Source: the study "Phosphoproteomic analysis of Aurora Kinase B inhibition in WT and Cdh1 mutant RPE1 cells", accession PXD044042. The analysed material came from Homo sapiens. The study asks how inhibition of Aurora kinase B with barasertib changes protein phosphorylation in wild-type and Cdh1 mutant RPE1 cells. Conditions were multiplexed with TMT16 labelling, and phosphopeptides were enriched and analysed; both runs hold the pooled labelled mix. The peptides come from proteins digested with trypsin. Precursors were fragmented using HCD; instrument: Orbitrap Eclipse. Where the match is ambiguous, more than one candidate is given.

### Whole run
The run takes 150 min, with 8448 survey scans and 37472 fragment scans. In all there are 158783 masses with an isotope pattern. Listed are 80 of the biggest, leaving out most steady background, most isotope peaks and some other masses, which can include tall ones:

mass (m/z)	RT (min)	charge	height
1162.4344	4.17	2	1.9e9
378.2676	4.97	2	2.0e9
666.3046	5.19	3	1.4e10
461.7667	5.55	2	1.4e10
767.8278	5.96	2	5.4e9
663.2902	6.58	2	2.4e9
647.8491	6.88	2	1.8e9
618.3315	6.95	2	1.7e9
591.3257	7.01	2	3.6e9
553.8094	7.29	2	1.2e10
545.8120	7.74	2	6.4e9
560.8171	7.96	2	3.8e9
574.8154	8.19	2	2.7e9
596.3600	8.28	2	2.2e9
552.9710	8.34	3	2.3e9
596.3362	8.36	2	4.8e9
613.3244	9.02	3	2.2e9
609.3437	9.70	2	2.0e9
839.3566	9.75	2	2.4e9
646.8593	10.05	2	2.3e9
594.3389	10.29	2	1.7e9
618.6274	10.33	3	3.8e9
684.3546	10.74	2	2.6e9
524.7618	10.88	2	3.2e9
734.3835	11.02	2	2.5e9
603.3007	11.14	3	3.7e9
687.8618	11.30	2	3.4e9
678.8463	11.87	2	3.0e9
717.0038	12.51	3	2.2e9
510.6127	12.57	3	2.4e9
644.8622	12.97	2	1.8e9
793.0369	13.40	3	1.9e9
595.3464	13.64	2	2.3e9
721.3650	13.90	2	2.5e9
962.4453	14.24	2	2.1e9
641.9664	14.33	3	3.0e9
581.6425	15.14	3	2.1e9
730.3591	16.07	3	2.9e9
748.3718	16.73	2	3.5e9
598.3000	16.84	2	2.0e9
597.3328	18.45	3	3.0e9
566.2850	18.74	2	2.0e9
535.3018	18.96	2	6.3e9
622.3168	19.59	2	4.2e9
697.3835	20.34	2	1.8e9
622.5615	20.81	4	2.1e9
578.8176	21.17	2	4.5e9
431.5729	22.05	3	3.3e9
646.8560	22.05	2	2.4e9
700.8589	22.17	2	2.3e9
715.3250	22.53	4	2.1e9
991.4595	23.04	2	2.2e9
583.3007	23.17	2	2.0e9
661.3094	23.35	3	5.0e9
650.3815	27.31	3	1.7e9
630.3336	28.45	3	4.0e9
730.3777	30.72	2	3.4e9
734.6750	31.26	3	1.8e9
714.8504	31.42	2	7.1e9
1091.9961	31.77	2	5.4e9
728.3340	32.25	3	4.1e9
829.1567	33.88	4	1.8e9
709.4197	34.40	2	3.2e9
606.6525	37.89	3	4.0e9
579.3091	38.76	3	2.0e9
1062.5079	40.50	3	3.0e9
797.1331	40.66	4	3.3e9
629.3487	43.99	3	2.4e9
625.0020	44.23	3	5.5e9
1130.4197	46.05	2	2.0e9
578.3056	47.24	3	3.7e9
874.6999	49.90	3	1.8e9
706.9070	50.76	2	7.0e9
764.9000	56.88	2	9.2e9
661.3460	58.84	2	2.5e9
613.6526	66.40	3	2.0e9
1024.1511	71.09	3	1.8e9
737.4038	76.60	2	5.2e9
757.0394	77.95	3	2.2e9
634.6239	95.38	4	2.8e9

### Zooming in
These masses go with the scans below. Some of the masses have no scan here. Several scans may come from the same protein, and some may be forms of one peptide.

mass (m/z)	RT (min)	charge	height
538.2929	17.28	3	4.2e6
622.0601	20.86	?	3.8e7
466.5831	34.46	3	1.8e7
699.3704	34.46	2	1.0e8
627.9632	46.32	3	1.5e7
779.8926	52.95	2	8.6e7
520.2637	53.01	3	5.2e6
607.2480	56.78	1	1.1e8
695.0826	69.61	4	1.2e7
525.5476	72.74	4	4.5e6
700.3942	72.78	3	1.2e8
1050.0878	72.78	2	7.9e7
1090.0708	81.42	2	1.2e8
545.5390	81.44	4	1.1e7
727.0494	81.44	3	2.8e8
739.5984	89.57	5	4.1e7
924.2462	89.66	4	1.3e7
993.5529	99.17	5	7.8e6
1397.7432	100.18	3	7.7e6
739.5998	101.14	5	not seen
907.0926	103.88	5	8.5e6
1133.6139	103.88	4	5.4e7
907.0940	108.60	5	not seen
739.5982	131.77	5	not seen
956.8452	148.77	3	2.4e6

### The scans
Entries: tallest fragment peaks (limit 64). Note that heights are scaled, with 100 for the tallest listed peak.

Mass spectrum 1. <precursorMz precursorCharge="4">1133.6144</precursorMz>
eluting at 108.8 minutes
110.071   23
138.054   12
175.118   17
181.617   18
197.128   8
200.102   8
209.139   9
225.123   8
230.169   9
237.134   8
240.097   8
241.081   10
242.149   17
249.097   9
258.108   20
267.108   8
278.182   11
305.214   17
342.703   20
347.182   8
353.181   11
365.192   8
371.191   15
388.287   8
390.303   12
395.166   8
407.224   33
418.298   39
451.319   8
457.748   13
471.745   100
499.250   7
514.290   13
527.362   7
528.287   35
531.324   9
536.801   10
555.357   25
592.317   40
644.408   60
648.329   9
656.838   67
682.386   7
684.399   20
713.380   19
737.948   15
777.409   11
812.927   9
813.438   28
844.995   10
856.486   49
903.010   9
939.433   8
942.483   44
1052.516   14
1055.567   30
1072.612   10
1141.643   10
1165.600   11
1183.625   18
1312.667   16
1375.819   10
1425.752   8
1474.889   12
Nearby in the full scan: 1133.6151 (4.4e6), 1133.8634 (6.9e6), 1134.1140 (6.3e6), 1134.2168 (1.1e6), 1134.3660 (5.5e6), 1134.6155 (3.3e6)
Proposed peptide: (+304.21)-LHEEEIQELQAQIQEQHVQIDVDVSK(+304.21)PDLTAALR
Reliability: 99%
Protein: Vimentin (VIM, P08670)
Fragment annotation:
175.118,y1+
531.324,y5+
644.408,y6+
856.486,y8+
1375.819,y10+
1474.889,y11+
737.948,y11++
844.995,y13++
682.386,y16+++
1072.612,y17++
418.298,b1+
555.357,b2+
278.182,b2++
684.399,b3+
342.703,b3++
813.438,b4+
407.224,b4++
942.483,b5+
471.745,b5++
1055.567,b6+
528.287,b6++
1183.625,b7+
592.317,b7++
1312.667,b8+
656.838,b8++
1425.752,b9+
713.380,b9++
777.409,b10++
812.927,b11++
648.329,b8-NH3++
390.303,a1+
527.362,a2+
200.102,int QA
209.139,int HV-CO
237.134,int HV
240.097,int QE-H2O
242.149,int IQ
249.097,int HE-H2O
258.108,int QE
267.108,int HE
353.181,int EIQ-H2O
365.192,int QHV
371.191,int EIQ
395.166,int EQH
499.250,int QELQ
110.071,H immonium
305.214,tag ion

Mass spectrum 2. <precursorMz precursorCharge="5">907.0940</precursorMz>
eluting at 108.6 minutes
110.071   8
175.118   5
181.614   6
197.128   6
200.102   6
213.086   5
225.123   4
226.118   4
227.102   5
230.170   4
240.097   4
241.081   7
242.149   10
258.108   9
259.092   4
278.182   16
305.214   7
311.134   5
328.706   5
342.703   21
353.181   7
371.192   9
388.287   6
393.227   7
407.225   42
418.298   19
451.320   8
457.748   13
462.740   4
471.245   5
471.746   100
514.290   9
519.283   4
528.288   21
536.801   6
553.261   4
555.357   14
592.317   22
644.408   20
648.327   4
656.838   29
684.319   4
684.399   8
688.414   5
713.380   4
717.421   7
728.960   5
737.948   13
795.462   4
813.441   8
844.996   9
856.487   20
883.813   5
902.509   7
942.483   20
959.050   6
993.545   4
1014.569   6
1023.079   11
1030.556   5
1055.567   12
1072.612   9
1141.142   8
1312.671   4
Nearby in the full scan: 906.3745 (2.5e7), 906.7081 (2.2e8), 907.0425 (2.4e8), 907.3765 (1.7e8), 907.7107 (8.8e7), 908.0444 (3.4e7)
The same neutral mass as scan 1, in a different charge state and at about the same time. The peaks in common include scan 1's b8++, b9++, y1+, y6+, y8+, y11++, y13++ and y17++.
Proposed peptide: (+304.21)-LHEEEIQELQAQIQEQHVQIDVDVSK(+304.21)PDLTAALR
Reliability: 99%
Protein: Vimentin (VIM, P08670)
Fragment annotation:
175.118,y1+
644.408,y6+
856.487,y8+
688.414,y10++
737.948,y11++
795.462,y12++
844.996,y13++
902.509,y14++
959.050,y15++
1023.079,y16++
1072.612,y17++
1141.142,y18++
993.545,y24+++
418.298,b1+
555.357,b2+
278.182,b2++
684.399,b3+
342.703,b3++
813.441,b4+
407.225,b4++
942.483,b5+
471.746,b5++
1055.567,b6+
528.288,b6++
592.317,b7++
1312.671,b8+
656.838,b8++
713.380,b9++
1014.569,y16-NH3++
462.740,b5-H2O++
519.283,b6-H2O++
648.327,b8-NH3++
200.102,int QA
213.086,int PD
240.097,int QE-H2O
241.081,int EE-H2O
242.149,int IQ
258.108,int QE
259.092,int EE
353.181,int EIQ-H2O
371.192,int EIQ
110.071,H immonium
305.214,tag ion

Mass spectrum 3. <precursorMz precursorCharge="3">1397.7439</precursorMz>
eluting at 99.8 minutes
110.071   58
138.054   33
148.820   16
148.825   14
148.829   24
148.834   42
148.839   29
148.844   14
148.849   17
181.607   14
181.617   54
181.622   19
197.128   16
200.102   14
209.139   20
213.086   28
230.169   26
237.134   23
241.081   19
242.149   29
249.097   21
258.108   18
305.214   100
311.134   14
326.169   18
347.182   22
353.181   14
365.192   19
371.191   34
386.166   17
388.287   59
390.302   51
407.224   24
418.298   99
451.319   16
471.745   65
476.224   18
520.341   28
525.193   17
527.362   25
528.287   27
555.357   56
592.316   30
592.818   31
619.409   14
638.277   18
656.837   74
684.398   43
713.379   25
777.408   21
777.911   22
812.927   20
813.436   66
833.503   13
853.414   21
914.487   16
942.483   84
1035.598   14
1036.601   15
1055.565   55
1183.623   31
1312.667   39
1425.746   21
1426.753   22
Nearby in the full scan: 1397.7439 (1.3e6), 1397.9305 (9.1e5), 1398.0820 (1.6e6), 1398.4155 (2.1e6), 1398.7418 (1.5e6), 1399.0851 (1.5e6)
Compared with scan 1, the neutral mass is about 340.22 Da lighter. Recurring here: scan 1's b7+, b7++, b8+, b8++, b9+, b9++, b10++ and b11++. Moved by the same mass: that scan's y10+ to 1035.598 (y7+ here).
Proposed peptide: (+304.21)-LHEEEIQELQAQIQEQHVQIDVDVSK(+304.21)PDLTA
Reliability: 90%
Protein: Vimentin (VIM, P08670)
Fragment annotation:
1035.598,y7+
418.298,b1+
555.357,b2+
684.398,b3+
813.436,b4+
407.224,b4++
942.483,b5+
471.745,b5++
1055.565,b6+
528.287,b6++
1183.623,b7+
592.316,b7++
1312.667,b8+
656.837,b8++
1425.746,b9+
713.379,b9++
777.408,b10++
812.927,b11++
390.302,a1+
527.362,a2+
914.487,a5+
200.102,int QA
209.139,int HV-CO
213.086,int PD
237.134,int HV
242.149,int IQ
258.108,int QE
326.169,int PDL
353.181,int EIQ-H2O
365.192,int QHV
371.191,int EIQ
386.166,int QEQ
520.341,int SK(+304.21)
525.193,int HEEE
619.409,int VSK(+304.21)
110.071,H immonium
305.214,tag ion
592.818,b7++ isotope
777.911,b10++ isotope
1036.601,y7+ isotope
1426.753,b9+ isotope

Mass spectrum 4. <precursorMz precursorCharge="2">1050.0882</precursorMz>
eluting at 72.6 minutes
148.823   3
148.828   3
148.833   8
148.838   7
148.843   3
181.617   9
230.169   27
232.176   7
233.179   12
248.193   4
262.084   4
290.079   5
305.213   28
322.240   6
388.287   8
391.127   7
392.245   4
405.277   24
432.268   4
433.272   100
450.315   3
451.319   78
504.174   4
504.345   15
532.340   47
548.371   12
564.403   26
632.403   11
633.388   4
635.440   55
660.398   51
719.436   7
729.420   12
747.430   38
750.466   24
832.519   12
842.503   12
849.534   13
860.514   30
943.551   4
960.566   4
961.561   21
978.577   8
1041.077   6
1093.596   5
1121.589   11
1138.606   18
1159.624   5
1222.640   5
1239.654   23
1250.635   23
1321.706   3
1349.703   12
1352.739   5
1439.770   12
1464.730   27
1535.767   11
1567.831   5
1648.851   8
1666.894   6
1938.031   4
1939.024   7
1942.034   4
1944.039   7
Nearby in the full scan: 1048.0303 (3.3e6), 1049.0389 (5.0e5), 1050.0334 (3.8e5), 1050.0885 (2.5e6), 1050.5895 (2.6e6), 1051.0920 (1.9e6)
Proposed peptide: (+304.21)-QVQSLTC(+57.02)EVDALK(+304.21)
Reliability: 99%
Protein: Vimentin (VIM, P08670)
Fragment annotation:
451.319,y1+
564.403,y2+
635.440,y3+
750.466,y4+
849.534,y5+
978.577,y6+
1138.606,y7+
1239.654,y8+
1352.739,y9+
1439.770,y10+
1567.831,y11+
1666.894,y12+
433.272,b1+
532.340,b2+
660.398,b3+
747.430,b4+
860.514,b5+
961.561,b6+
1121.589,b7+
1250.635,b8+
1349.703,b9+
1464.730,b10+
1535.767,b11+
1648.851,b12+
960.566,y6-H2O+
729.420,b4-H2O+
842.503,b5-H2O+
943.551,b6-H2O+
405.277,a1+
504.345,a2+
632.403,a3+
719.436,a4+
832.519,a5+
1093.596,a7+
1222.640,a8+
1321.706,a9+
1041.077,precursor-H2O++
262.084,int TC(+57.02)
290.079,int C(+57.02)E
391.127,int TC(+57.02)E
504.174,int C(+57.02)EVD
305.213,tag ion

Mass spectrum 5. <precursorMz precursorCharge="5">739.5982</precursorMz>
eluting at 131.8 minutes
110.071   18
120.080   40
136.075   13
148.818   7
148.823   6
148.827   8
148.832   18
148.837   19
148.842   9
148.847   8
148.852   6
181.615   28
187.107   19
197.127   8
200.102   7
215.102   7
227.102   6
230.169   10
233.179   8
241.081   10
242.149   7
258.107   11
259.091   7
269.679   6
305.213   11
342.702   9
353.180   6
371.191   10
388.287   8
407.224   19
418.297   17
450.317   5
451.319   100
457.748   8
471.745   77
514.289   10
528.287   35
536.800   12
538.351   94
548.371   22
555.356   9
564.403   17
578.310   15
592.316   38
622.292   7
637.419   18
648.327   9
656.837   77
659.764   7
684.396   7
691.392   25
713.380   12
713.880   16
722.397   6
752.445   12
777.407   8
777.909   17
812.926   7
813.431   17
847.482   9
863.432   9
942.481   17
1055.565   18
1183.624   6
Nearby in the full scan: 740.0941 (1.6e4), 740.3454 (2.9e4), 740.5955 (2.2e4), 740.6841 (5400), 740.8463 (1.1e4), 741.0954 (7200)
Against scan 3, this peptide measures about 497.26 Da lighter. Shared peaks include that scan's b6+, b6++, b7+, b7++, b8++, b9++, b10++ and b11++. Shifted by that mass: scan 3's y7+ to 538.351 (y2+ here).
Proposed peptide: (+304.21)-LHEEEIQELQAQIQEQHVQIDVDVSK(+304.21)
Reliability: 99%
Protein: Vimentin (VIM, P08670)
Fragment annotation:
451.319,y1+
538.351,y2+
269.679,y2++
637.419,y3+
752.445,y4+
418.297,b1+
555.356,b2+
684.396,b3+
342.702,b3++
407.224,b4++
942.481,b5+
471.745,b5++
1055.565,b6+
528.287,b6++
1183.624,b7+
592.316,b7++
656.837,b8++
713.380,b9++
777.407,b10++
812.926,b11++
648.327,b8-NH3++
187.107,int VS
200.102,int QA
215.102,int DV
241.081,int EE-H2O
242.149,int IQ
258.107,int QE
259.091,int EE
353.180,int EIQ-H2O
371.191,int EIQ
110.071,H immonium
305.213,tag ion
713.880,b9++ isotope

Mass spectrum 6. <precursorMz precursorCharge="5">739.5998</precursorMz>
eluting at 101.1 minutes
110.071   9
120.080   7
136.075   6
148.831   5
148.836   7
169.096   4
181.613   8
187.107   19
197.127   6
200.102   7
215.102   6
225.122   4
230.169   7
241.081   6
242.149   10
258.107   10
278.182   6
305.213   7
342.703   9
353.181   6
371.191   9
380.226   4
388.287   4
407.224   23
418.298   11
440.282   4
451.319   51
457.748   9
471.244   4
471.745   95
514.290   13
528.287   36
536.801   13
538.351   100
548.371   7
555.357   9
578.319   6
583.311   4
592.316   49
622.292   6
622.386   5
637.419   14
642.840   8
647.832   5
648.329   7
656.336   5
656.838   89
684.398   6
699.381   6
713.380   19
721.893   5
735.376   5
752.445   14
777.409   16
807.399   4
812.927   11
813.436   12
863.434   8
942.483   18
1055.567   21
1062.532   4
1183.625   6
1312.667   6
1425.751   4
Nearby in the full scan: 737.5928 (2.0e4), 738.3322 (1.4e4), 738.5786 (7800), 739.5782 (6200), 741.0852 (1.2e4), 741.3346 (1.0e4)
Same precursor as scan 5, but 31 min earlier. The peaks in common include scan 5's b8++, b9++, b10++, b11++, y1+, y2+, y3+ and y4+.
Proposed peptide: (+304.21)-LHEEEIQELQAQIQEQHVQIDVDVSK(+304.21)
Reliability: 99%
Protein: Vimentin (VIM, P08670)
Fragment annotation:
451.319,y1+
538.351,y2+
637.419,y3+
752.445,y4+
418.298,b1+
555.357,b2+
278.182,b2++
684.398,b3+
342.703,b3++
813.436,b4+
407.224,b4++
942.483,b5+
471.745,b5++
1055.567,b6+
528.287,b6++
1183.625,b7+
592.316,b7++
1312.667,b8+
656.838,b8++
1425.751,b9+
713.380,b9++
777.409,b10++
812.927,b11++
583.311,b7-H2O++
647.832,b8-H2O++
648.329,b8-NH3++
169.096,int VS-H2O
187.107,int VS
200.102,int QA
215.102,int DV
242.149,int IQ
258.107,int QE
353.181,int EIQ-H2O
371.191,int EIQ
110.071,H immonium
305.213,tag ion

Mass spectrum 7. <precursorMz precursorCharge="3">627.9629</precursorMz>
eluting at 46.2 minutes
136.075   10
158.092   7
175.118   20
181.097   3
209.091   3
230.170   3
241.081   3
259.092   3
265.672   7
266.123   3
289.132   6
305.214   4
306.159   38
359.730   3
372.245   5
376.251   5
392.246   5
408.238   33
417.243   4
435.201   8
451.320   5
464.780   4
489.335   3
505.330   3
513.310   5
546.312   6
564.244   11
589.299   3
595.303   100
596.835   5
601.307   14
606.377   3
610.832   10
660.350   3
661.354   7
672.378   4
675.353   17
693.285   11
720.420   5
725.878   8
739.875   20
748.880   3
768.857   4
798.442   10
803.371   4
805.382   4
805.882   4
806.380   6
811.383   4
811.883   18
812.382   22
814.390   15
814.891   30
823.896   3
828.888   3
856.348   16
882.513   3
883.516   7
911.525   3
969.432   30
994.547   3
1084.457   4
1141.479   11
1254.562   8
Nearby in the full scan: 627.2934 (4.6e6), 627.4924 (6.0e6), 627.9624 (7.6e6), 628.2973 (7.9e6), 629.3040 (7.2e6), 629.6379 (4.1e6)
Proposed peptide: (+304.21)-S(+79.97)RLGDLYEEEMR
Reliability: 99%
Protein: Vimentin (VIM, P08670)
Fragment annotation:
175.118,y1+
306.159,y2+
435.201,y3+
564.244,y4+
693.285,y5+
856.348,y6+
969.432,y7+
1084.457,y8+
1141.479,y9+
1254.562,y10+
595.303,b7++
158.092,y1-NH3+
289.132,y2-NH3+
265.672,b2-H3PO4++
408.238,b5-H3PO4++
464.780,b6-H3PO4++
546.312,b7-H3PO4++
610.832,b8-H3PO4++
675.353,b9-H3PO4++
739.875,b10-H3PO4++
241.081,int EE-H2O
259.092,int EE
136.075,Y immonium
305.214,tag ion

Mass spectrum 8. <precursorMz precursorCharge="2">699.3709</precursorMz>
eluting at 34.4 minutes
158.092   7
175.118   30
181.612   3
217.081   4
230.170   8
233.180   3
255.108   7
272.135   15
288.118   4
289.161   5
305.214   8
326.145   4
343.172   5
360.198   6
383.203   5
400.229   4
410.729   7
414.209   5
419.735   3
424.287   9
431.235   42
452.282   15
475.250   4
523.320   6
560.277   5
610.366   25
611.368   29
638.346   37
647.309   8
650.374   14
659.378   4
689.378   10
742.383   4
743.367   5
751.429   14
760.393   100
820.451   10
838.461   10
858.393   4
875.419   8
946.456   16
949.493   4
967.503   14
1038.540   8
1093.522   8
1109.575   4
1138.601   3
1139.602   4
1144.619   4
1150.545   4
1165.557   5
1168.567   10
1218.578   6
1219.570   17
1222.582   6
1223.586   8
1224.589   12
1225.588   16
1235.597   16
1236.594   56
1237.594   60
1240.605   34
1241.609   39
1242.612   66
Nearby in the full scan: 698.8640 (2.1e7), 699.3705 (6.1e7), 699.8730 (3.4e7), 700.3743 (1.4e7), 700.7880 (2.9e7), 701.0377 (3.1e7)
Proposed peptide: (+304.21)-FADLSEAANR
Reliability: 99%
Protein: Vimentin (VIM, P08670)
Fragment annotation:
175.118,y1+
289.161,y2+
360.198,y3+
431.235,y4+
560.277,y5+
647.309,y6+
760.393,y7+
875.419,y8+
946.456,y9+
452.282,b1+
523.320,b2+
638.346,b3+
751.429,b4+
838.461,b5+
967.503,b6+
1038.540,b7+
1109.575,b8+
158.092,y1-NH3+
272.135,y2-NH3+
343.172,y3-NH3+
414.209,y4-NH3+
742.383,y7-H2O+
743.367,y7-NH3+
858.393,y8-NH3+
820.451,b5-H2O+
949.493,b6-H2O+
424.287,a1+
217.081,int SE
288.118,int SEA
305.214,tag ion

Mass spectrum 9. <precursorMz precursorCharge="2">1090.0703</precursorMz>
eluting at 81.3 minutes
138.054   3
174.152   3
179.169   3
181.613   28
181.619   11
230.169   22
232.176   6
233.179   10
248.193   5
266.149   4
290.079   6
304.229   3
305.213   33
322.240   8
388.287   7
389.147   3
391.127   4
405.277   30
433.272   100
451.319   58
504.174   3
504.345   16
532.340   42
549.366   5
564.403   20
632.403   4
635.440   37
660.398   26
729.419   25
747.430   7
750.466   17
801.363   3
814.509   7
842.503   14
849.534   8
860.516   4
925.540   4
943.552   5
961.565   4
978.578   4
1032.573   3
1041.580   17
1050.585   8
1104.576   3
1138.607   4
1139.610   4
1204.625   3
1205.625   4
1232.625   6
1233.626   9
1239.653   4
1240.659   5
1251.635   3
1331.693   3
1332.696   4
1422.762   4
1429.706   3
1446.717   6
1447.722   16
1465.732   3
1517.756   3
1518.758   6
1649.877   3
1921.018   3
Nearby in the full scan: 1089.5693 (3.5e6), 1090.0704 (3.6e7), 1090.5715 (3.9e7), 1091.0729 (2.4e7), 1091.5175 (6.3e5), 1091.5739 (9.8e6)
Relative to scan 4, the neutral mass is about 79.96 Da heavier. Shared peaks include scan 4's b5+, y1+, y2+, y3+, y4+, y5+, y6+ and y7+.
Proposed peptide: (+304.21)-QVQSLT(+79.97)C(+57.02)EVDALK(+304.21)
Reliability: 75%
Alternative assignments: (+304.21)-QVQS(+79.97)LTC(+57.02)EVDALK(+304.21) [25%]
The doubt is over which residue is modified.
Protein: Vimentin (VIM, P08670)
Fragment annotation (best match):
451.319,y1+
564.403,y2+
635.440,y3+
750.466,y4+
849.534,y5+
978.578,y6+
1138.607,y7+
433.272,b1+
532.340,b2+
660.398,b3+
747.430,b4+
860.516,b5+
729.419,b4-H2O+
842.503,b5-H2O+
943.552,b6-H3PO4+
1232.625,b8-H3PO4+
1331.693,b9-H3PO4+
1446.717,b10-H3PO4+
1517.756,b11-H3PO4+
405.277,a1+
504.345,a2+
632.403,a3+
290.079,int C(+57.02)E
389.147,int C(+57.02)EV
504.174,int C(+57.02)EVD
305.213,tag ion
1139.610,y7+ isotope
1332.696,b9-H3PO4+ isotope

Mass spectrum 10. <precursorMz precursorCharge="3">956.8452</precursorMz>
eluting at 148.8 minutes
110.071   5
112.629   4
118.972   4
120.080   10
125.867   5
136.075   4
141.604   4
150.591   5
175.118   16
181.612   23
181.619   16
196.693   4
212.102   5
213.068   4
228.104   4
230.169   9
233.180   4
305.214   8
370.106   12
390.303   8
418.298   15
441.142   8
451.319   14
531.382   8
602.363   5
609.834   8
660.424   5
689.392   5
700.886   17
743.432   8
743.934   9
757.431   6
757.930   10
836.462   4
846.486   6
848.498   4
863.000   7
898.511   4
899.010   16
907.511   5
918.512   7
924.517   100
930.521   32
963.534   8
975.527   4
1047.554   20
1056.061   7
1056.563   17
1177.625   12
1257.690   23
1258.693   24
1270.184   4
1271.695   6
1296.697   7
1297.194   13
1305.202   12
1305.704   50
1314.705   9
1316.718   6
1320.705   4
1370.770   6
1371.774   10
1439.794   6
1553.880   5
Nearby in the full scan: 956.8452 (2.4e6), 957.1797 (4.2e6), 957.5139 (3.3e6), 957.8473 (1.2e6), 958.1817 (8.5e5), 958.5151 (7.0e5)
Proposed peptide: (+304.21)-LLEGEESRIS(+79.97)LPLPNFSSLNLR
Reliability: 98%
Protein: Vimentin (VIM, P08670)
Fragment annotation:
175.118,y1+
602.363,y5+
689.392,y6+
836.462,y7+
1047.554,y9+
1257.690,y11+
1370.770,y12+
418.298,b1+
531.382,b2+
660.424,b3+
846.486,b5+
975.527,b6+
609.834,b8++
1439.794,y13-H3PO4+
898.511,y16-H3PO4++
1056.061,y19-H3PO4++
700.886,b10-H3PO4++
757.431,b11-H3PO4++
390.303,a1+
120.080,F immonium
305.214,tag ion
757.930,b11-H3PO4++ isotope
1056.563,y19-H3PO4++ isotope
1258.693,y11+ isotope

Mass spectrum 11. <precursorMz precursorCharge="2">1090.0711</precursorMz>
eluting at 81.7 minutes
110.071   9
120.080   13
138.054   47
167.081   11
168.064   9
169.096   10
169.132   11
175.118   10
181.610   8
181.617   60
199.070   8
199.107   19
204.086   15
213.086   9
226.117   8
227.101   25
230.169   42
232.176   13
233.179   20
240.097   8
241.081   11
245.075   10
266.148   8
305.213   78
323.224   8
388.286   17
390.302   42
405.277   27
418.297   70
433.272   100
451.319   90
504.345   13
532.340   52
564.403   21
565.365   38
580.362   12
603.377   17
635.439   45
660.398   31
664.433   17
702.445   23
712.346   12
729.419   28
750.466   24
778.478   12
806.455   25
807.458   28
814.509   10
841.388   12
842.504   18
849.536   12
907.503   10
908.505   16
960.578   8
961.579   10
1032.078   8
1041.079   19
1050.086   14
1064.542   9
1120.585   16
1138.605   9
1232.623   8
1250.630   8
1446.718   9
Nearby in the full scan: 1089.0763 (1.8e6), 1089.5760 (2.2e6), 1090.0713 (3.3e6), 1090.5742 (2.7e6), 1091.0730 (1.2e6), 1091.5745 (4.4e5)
Compared with scan 4, this peptide measures about 79.97 Da heavier. The peaks in common include that scan's b2+, b3+, y1+, y2+, y3+, y4+, y5+ and y7+.
Proposed peptide: (+304.21)-QVQS(+79.97)LTC(+57.02)EVDALK(+304.21)
Reliability: 95%
Protein: Vimentin (VIM, P08670)
Fragment annotation:
451.319,y1+
564.403,y2+
635.439,y3+
750.466,y4+
849.536,y5+
1138.605,y7+
433.272,b1+
532.340,b2+
660.398,b3+
729.419,b4-H3PO4+
842.504,b5-H3PO4+
1232.623,b8-H3PO4+
1446.718,b10-H3PO4+
405.277,a1+
504.345,a2+
1041.079,precursor-H3PO4++
305.213,tag ion

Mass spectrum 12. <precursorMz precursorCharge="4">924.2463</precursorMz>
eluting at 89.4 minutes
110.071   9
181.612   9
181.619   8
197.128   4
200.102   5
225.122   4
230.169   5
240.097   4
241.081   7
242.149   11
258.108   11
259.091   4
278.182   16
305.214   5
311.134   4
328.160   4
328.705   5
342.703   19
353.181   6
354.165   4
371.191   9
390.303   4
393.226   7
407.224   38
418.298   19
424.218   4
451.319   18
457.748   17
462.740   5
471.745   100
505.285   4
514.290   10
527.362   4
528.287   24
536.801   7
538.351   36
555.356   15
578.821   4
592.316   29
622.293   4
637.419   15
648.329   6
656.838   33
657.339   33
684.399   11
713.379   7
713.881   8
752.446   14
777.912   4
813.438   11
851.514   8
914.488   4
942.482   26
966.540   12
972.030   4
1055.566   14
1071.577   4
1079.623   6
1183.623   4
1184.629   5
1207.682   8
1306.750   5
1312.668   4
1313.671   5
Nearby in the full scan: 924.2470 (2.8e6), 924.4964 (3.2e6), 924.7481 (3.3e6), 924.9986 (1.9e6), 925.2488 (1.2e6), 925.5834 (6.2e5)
Same neutral mass as scan 5, at another charge, but 42 min earlier. The peaks in common include that scan's b7+, b7++, b8++, b9++, y1+, y2+, y3+ and y4+.
Proposed peptide: (+304.21)-LHEEEIQELQAQIQEQHVQIDVDVSK(+304.21)
Reliability: 99%
Protein: Vimentin (VIM, P08670)
Fragment annotation:
451.319,y1+
538.351,y2+
637.419,y3+
752.446,y4+
851.514,y5+
966.540,y6+
1079.623,y7+
1207.682,y8+
1306.750,y9+
418.298,b1+
555.356,b2+
278.182,b2++
684.399,b3+
342.703,b3++
813.438,b4+
407.224,b4++
942.482,b5+
471.745,b5++
1055.566,b6+
528.287,b6++
1183.623,b7+
592.316,b7++
1312.668,b8+
656.838,b8++
713.379,b9++
462.740,b5-H2O++
648.329,b8-NH3++
390.303,a1+
527.362,a2+
914.488,a5+
200.102,int QA
240.097,int QE-H2O
241.081,int EE-H2O
242.149,int IQ
258.108,int QE
259.091,int EE
328.160,int QAQ
353.181,int EIQ-H2O
371.191,int EIQ
110.071,H immonium
305.214,tag ion
657.339,b8++ isotope
713.881,b9++ isotope
1184.629,b7+ isotope
1313.671,b8+ isotope

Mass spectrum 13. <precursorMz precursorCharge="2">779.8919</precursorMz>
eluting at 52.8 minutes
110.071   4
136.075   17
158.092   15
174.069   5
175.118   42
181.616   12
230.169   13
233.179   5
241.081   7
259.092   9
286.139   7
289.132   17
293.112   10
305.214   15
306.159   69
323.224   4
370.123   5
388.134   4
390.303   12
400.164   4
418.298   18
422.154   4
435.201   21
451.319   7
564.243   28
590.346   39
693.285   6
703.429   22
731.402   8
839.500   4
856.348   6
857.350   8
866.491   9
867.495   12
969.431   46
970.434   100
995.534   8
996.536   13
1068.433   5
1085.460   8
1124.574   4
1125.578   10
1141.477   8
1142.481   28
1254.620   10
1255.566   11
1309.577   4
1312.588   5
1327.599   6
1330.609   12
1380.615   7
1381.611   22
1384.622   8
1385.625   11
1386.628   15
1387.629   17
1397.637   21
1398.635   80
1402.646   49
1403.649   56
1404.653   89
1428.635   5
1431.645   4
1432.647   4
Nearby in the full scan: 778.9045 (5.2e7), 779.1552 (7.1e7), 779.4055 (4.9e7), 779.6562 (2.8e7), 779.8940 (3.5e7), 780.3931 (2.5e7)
Relative to scan 7, this peptide measures about 323.10 Da lighter. Recurring here: scan 7's y1+, y2+, y3+, y4+, y5+, y6+, y7+ and y9+.
Proposed peptide: (+304.21)-LGDLYEEEMR
Reliability: 99%
Protein: Vimentin (VIM, P08670)
Fragment annotation:
175.118,y1+
306.159,y2+
435.201,y3+
564.243,y4+
693.285,y5+
856.348,y6+
969.431,y7+
1141.477,y9+
418.298,b1+
590.346,b3+
703.429,b4+
866.491,b5+
995.534,b6+
1124.574,b7+
158.092,y1-NH3+
289.132,y2-NH3+
390.303,a1+
286.139,int GDL
370.123,int EEE-H2O
388.134,int EEE
422.154,int YEE
136.075,Y immonium
305.214,tag ion

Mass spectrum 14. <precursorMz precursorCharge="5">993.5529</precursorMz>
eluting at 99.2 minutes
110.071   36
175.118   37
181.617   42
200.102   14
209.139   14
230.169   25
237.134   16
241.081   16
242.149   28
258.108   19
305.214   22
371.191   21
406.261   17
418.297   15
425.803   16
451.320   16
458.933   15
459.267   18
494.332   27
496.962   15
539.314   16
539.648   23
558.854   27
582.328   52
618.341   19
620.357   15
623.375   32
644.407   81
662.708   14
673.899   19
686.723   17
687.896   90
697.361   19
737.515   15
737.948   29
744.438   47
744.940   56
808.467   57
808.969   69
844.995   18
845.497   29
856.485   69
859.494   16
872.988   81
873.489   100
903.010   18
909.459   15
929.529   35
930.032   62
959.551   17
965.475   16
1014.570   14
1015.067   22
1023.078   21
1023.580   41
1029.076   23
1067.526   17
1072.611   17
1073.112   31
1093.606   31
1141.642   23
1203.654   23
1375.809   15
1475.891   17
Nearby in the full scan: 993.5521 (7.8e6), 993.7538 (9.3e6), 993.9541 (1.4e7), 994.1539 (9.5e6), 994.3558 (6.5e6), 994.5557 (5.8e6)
Against scan 2, the neutral mass is about 432.29 Da heavier. Recurring here: scan 2's y1+, y6+, y8+, y11++, y13++, y16++ and y17++. Moved by the same mass, divided by the ion's charge: scan 2's b2++ to 494.332 (b3++ here), b3++ to 558.854 (b4++ here), b4++ to 623.375 (b5++ here), b5++ to 687.896 (b6++ here), b6++ to 744.438 (b7++ here).
Proposed peptide: (+304.21)-K(+304.21)LHEEEIQELQAQIQEQHVQIDVDVSK(+304.21)PDLTAALR
Reliability: 99%
Protein: Vimentin (VIM, P08670)
Fragment annotation:
175.118,y1+
644.407,y6+
856.485,y8+
1375.809,y10+
737.948,y11++
844.995,y13++
1023.078,y16++
1072.611,y17++
737.515,b1+
425.803,b2++
494.332,b3++
558.854,b4++
623.375,b5++
687.896,b6++
458.933,b6+++
744.438,b7++
808.467,b8++
539.314,b8+++
872.988,b9++
582.328,b9+++
929.529,b10++
662.708,b11+++
1029.076,b12++
1014.570,y16-NH3++
200.102,int QA
209.139,int HV-CO
237.134,int HV
242.149,int IQ
258.108,int QE
371.191,int EIQ
110.071,H immonium
305.214,tag ion
459.267,b6+++ isotope
539.648,b8+++ isotope
744.940,b7++ isotope
808.969,b8++ isotope
845.497,y13++ isotope
873.489,b9++ isotope
930.032,b10++ isotope
1015.067,y16-NH3++ isotope
1023.580,y16++ isotope
1073.112,y17++ isotope

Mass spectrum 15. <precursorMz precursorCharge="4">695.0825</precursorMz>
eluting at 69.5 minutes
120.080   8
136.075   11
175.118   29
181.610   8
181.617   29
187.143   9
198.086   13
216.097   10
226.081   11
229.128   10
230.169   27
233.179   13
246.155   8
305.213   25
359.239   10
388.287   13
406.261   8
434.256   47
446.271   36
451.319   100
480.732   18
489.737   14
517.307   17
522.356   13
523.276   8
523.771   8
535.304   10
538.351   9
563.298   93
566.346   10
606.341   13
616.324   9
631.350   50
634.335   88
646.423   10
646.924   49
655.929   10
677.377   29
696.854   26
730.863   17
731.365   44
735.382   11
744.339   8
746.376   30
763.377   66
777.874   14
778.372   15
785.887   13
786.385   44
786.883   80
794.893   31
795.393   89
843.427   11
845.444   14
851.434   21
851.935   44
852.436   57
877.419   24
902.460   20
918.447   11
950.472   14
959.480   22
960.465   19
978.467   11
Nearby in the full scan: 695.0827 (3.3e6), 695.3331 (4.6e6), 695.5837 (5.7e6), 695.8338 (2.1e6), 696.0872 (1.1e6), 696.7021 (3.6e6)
Proposed peptide: (+304.21)-EEAENTLQS(+79.97)FRQDVDNASLAR
Reliability: 99%
Protein: Vimentin (VIM, P08670)
Fragment annotation:
175.118,y1+
246.155,y2+
359.239,y3+
446.271,y4+
517.307,y5+
631.350,y6+
746.376,y7+
845.444,y8+
960.465,y9+
434.256,b1+
563.298,b2+
634.335,b3+
763.377,b4+
877.419,b5+
978.467,b6+
229.128,y2-NH3+
730.863,y13-H3PO4++
794.893,y14-H3PO4++
851.434,y15-H3PO4++
616.324,b3-H2O+
406.261,a1+
535.304,a2+
606.341,a3+
735.382,a4+
950.472,a6+
198.086,int NT-H2O
216.097,int NT
120.080,F immonium
305.213,tag ion

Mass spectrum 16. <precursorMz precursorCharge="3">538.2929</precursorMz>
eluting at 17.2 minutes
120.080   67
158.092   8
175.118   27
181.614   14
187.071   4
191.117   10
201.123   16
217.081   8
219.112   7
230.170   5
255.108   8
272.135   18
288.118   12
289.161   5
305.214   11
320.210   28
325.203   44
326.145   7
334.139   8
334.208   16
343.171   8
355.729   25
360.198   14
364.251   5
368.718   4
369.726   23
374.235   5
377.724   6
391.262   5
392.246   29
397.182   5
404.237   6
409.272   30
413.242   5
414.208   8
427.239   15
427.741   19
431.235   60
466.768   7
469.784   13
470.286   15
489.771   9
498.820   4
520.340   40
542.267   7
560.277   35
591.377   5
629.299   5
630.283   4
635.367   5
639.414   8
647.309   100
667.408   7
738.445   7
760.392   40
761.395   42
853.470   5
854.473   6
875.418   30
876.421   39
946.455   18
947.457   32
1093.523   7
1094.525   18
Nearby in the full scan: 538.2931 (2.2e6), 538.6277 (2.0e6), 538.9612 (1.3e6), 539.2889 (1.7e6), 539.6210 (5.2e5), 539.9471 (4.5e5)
Compared with scan 8, this peptide measures about 215.13 Da heavier. The peaks in common include that scan's y2+, y3+, y4+, y5+, y6+, y7+, y8+ and y9+. Moved by the same mass: that scan's b1+ to 667.408 (b3+ here), b2+ to 738.445 (b4+ here), b3+ to 853.470 (b5+ here).
Proposed peptide: SK(+304.21)FADLSEAANR
Reliability: 99%
Protein: Vimentin (VIM, P08670)
Fragment annotation:
175.118,y1+
289.161,y2+
360.198,y3+
431.235,y4+
560.277,y5+
647.309,y6+
760.392,y7+
875.418,y8+
946.455,y9+
1093.523,y10+
520.340,b2+
667.408,b3+
334.208,b3++
738.445,b4+
369.726,b4++
853.470,b5+
427.239,b5++
158.092,y1-NH3+
272.135,y2-NH3+
343.171,y3-NH3+
414.208,y4-NH3+
542.267,y5-H2O+
629.299,y6-H2O+
630.283,y6-NH3+
325.203,b3-H2O++
639.414,a3+
187.071,int AD
191.117,int FA-CO
201.123,int LS
217.081,int SE
219.112,int FA
288.118,int SEA
334.139,int FAD
120.080,F immonium
305.214,tag ion
854.473,b5+ isotope

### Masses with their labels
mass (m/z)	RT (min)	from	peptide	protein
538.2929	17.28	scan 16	SK(+304.21)FADLSEAANR	VIM
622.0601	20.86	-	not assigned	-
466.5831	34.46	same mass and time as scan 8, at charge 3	(+304.21)-FADLSEAANR	VIM
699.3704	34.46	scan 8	(+304.21)-FADLSEAANR	VIM
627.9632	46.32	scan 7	(+304.21)-S(+79.97)RLGDLYEEEMR	VIM
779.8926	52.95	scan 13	(+304.21)-LGDLYEEEMR	VIM
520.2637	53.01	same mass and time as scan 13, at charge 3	(+304.21)-LGDLYEEEMR	VIM
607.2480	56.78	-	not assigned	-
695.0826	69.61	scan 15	(+304.21)-EEAENTLQS(+79.97)FRQDVDNASLAR	VIM
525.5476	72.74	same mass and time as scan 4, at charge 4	(+304.21)-QVQSLTC(+57.02)EVDALK(+304.21)	VIM
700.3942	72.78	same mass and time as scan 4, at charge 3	(+304.21)-QVQSLTC(+57.02)EVDALK(+304.21)	VIM
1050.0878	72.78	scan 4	(+304.21)-QVQSLTC(+57.02)EVDALK(+304.21)	VIM
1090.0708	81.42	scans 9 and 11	(+304.21)-QVQS(+79.97)LTC(+57.02)EVDALK(+304.21)	VIM
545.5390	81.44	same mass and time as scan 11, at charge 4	(+304.21)-QVQS(+79.97)LTC(+57.02)EVDALK(+304.21)	VIM
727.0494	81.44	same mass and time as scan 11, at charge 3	(+304.21)-QVQS(+79.97)LTC(+57.02)EVDALK(+304.21)	VIM
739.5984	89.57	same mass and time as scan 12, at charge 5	(+304.21)-LHEEEIQELQAQIQEQHVQIDVDVSK(+304.21)	VIM
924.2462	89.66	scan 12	(+304.21)-LHEEEIQELQAQIQEQHVQIDVDVSK(+304.21)	VIM
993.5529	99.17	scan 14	(+304.21)-K(+304.21)LHEEEIQELQAQIQEQHVQIDVDVSK(+304.21)PDLTAALR	VIM
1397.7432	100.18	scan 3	(+304.21)-LHEEEIQELQAQIQEQHVQIDVDVSK(+304.21)PDLTA	VIM
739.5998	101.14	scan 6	(+304.21)-LHEEEIQELQAQIQEQHVQIDVDVSK(+304.21)	VIM
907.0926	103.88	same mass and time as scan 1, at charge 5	(+304.21)-LHEEEIQELQAQIQEQHVQIDVDVSK(+304.21)PDLTAALR	VIM
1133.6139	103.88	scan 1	(+304.21)-LHEEEIQELQAQIQEQHVQIDVDVSK(+304.21)PDLTAALR	VIM
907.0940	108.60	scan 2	(+304.21)-LHEEEIQELQAQIQEQHVQIDVDVSK(+304.21)PDLTAALR	VIM
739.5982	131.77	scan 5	(+304.21)-LHEEEIQELQAQIQEQHVQIDVDVSK(+304.21)	VIM
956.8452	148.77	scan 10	(+304.21)-LLEGEESRIS(+79.97)LPLPNFSSLNLR	VIM

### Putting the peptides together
- Scans 1, 2, 3, 4, 5, 6, 7, 8, 9, 10, 11, 12, 13, 14, 15 and 16: 11 peptides of Vimentin (VIM, P08670). These scans cover residues 144-155, 197-217, 236-270, 293-304, 322-334 and 403-424 of its 466 residues.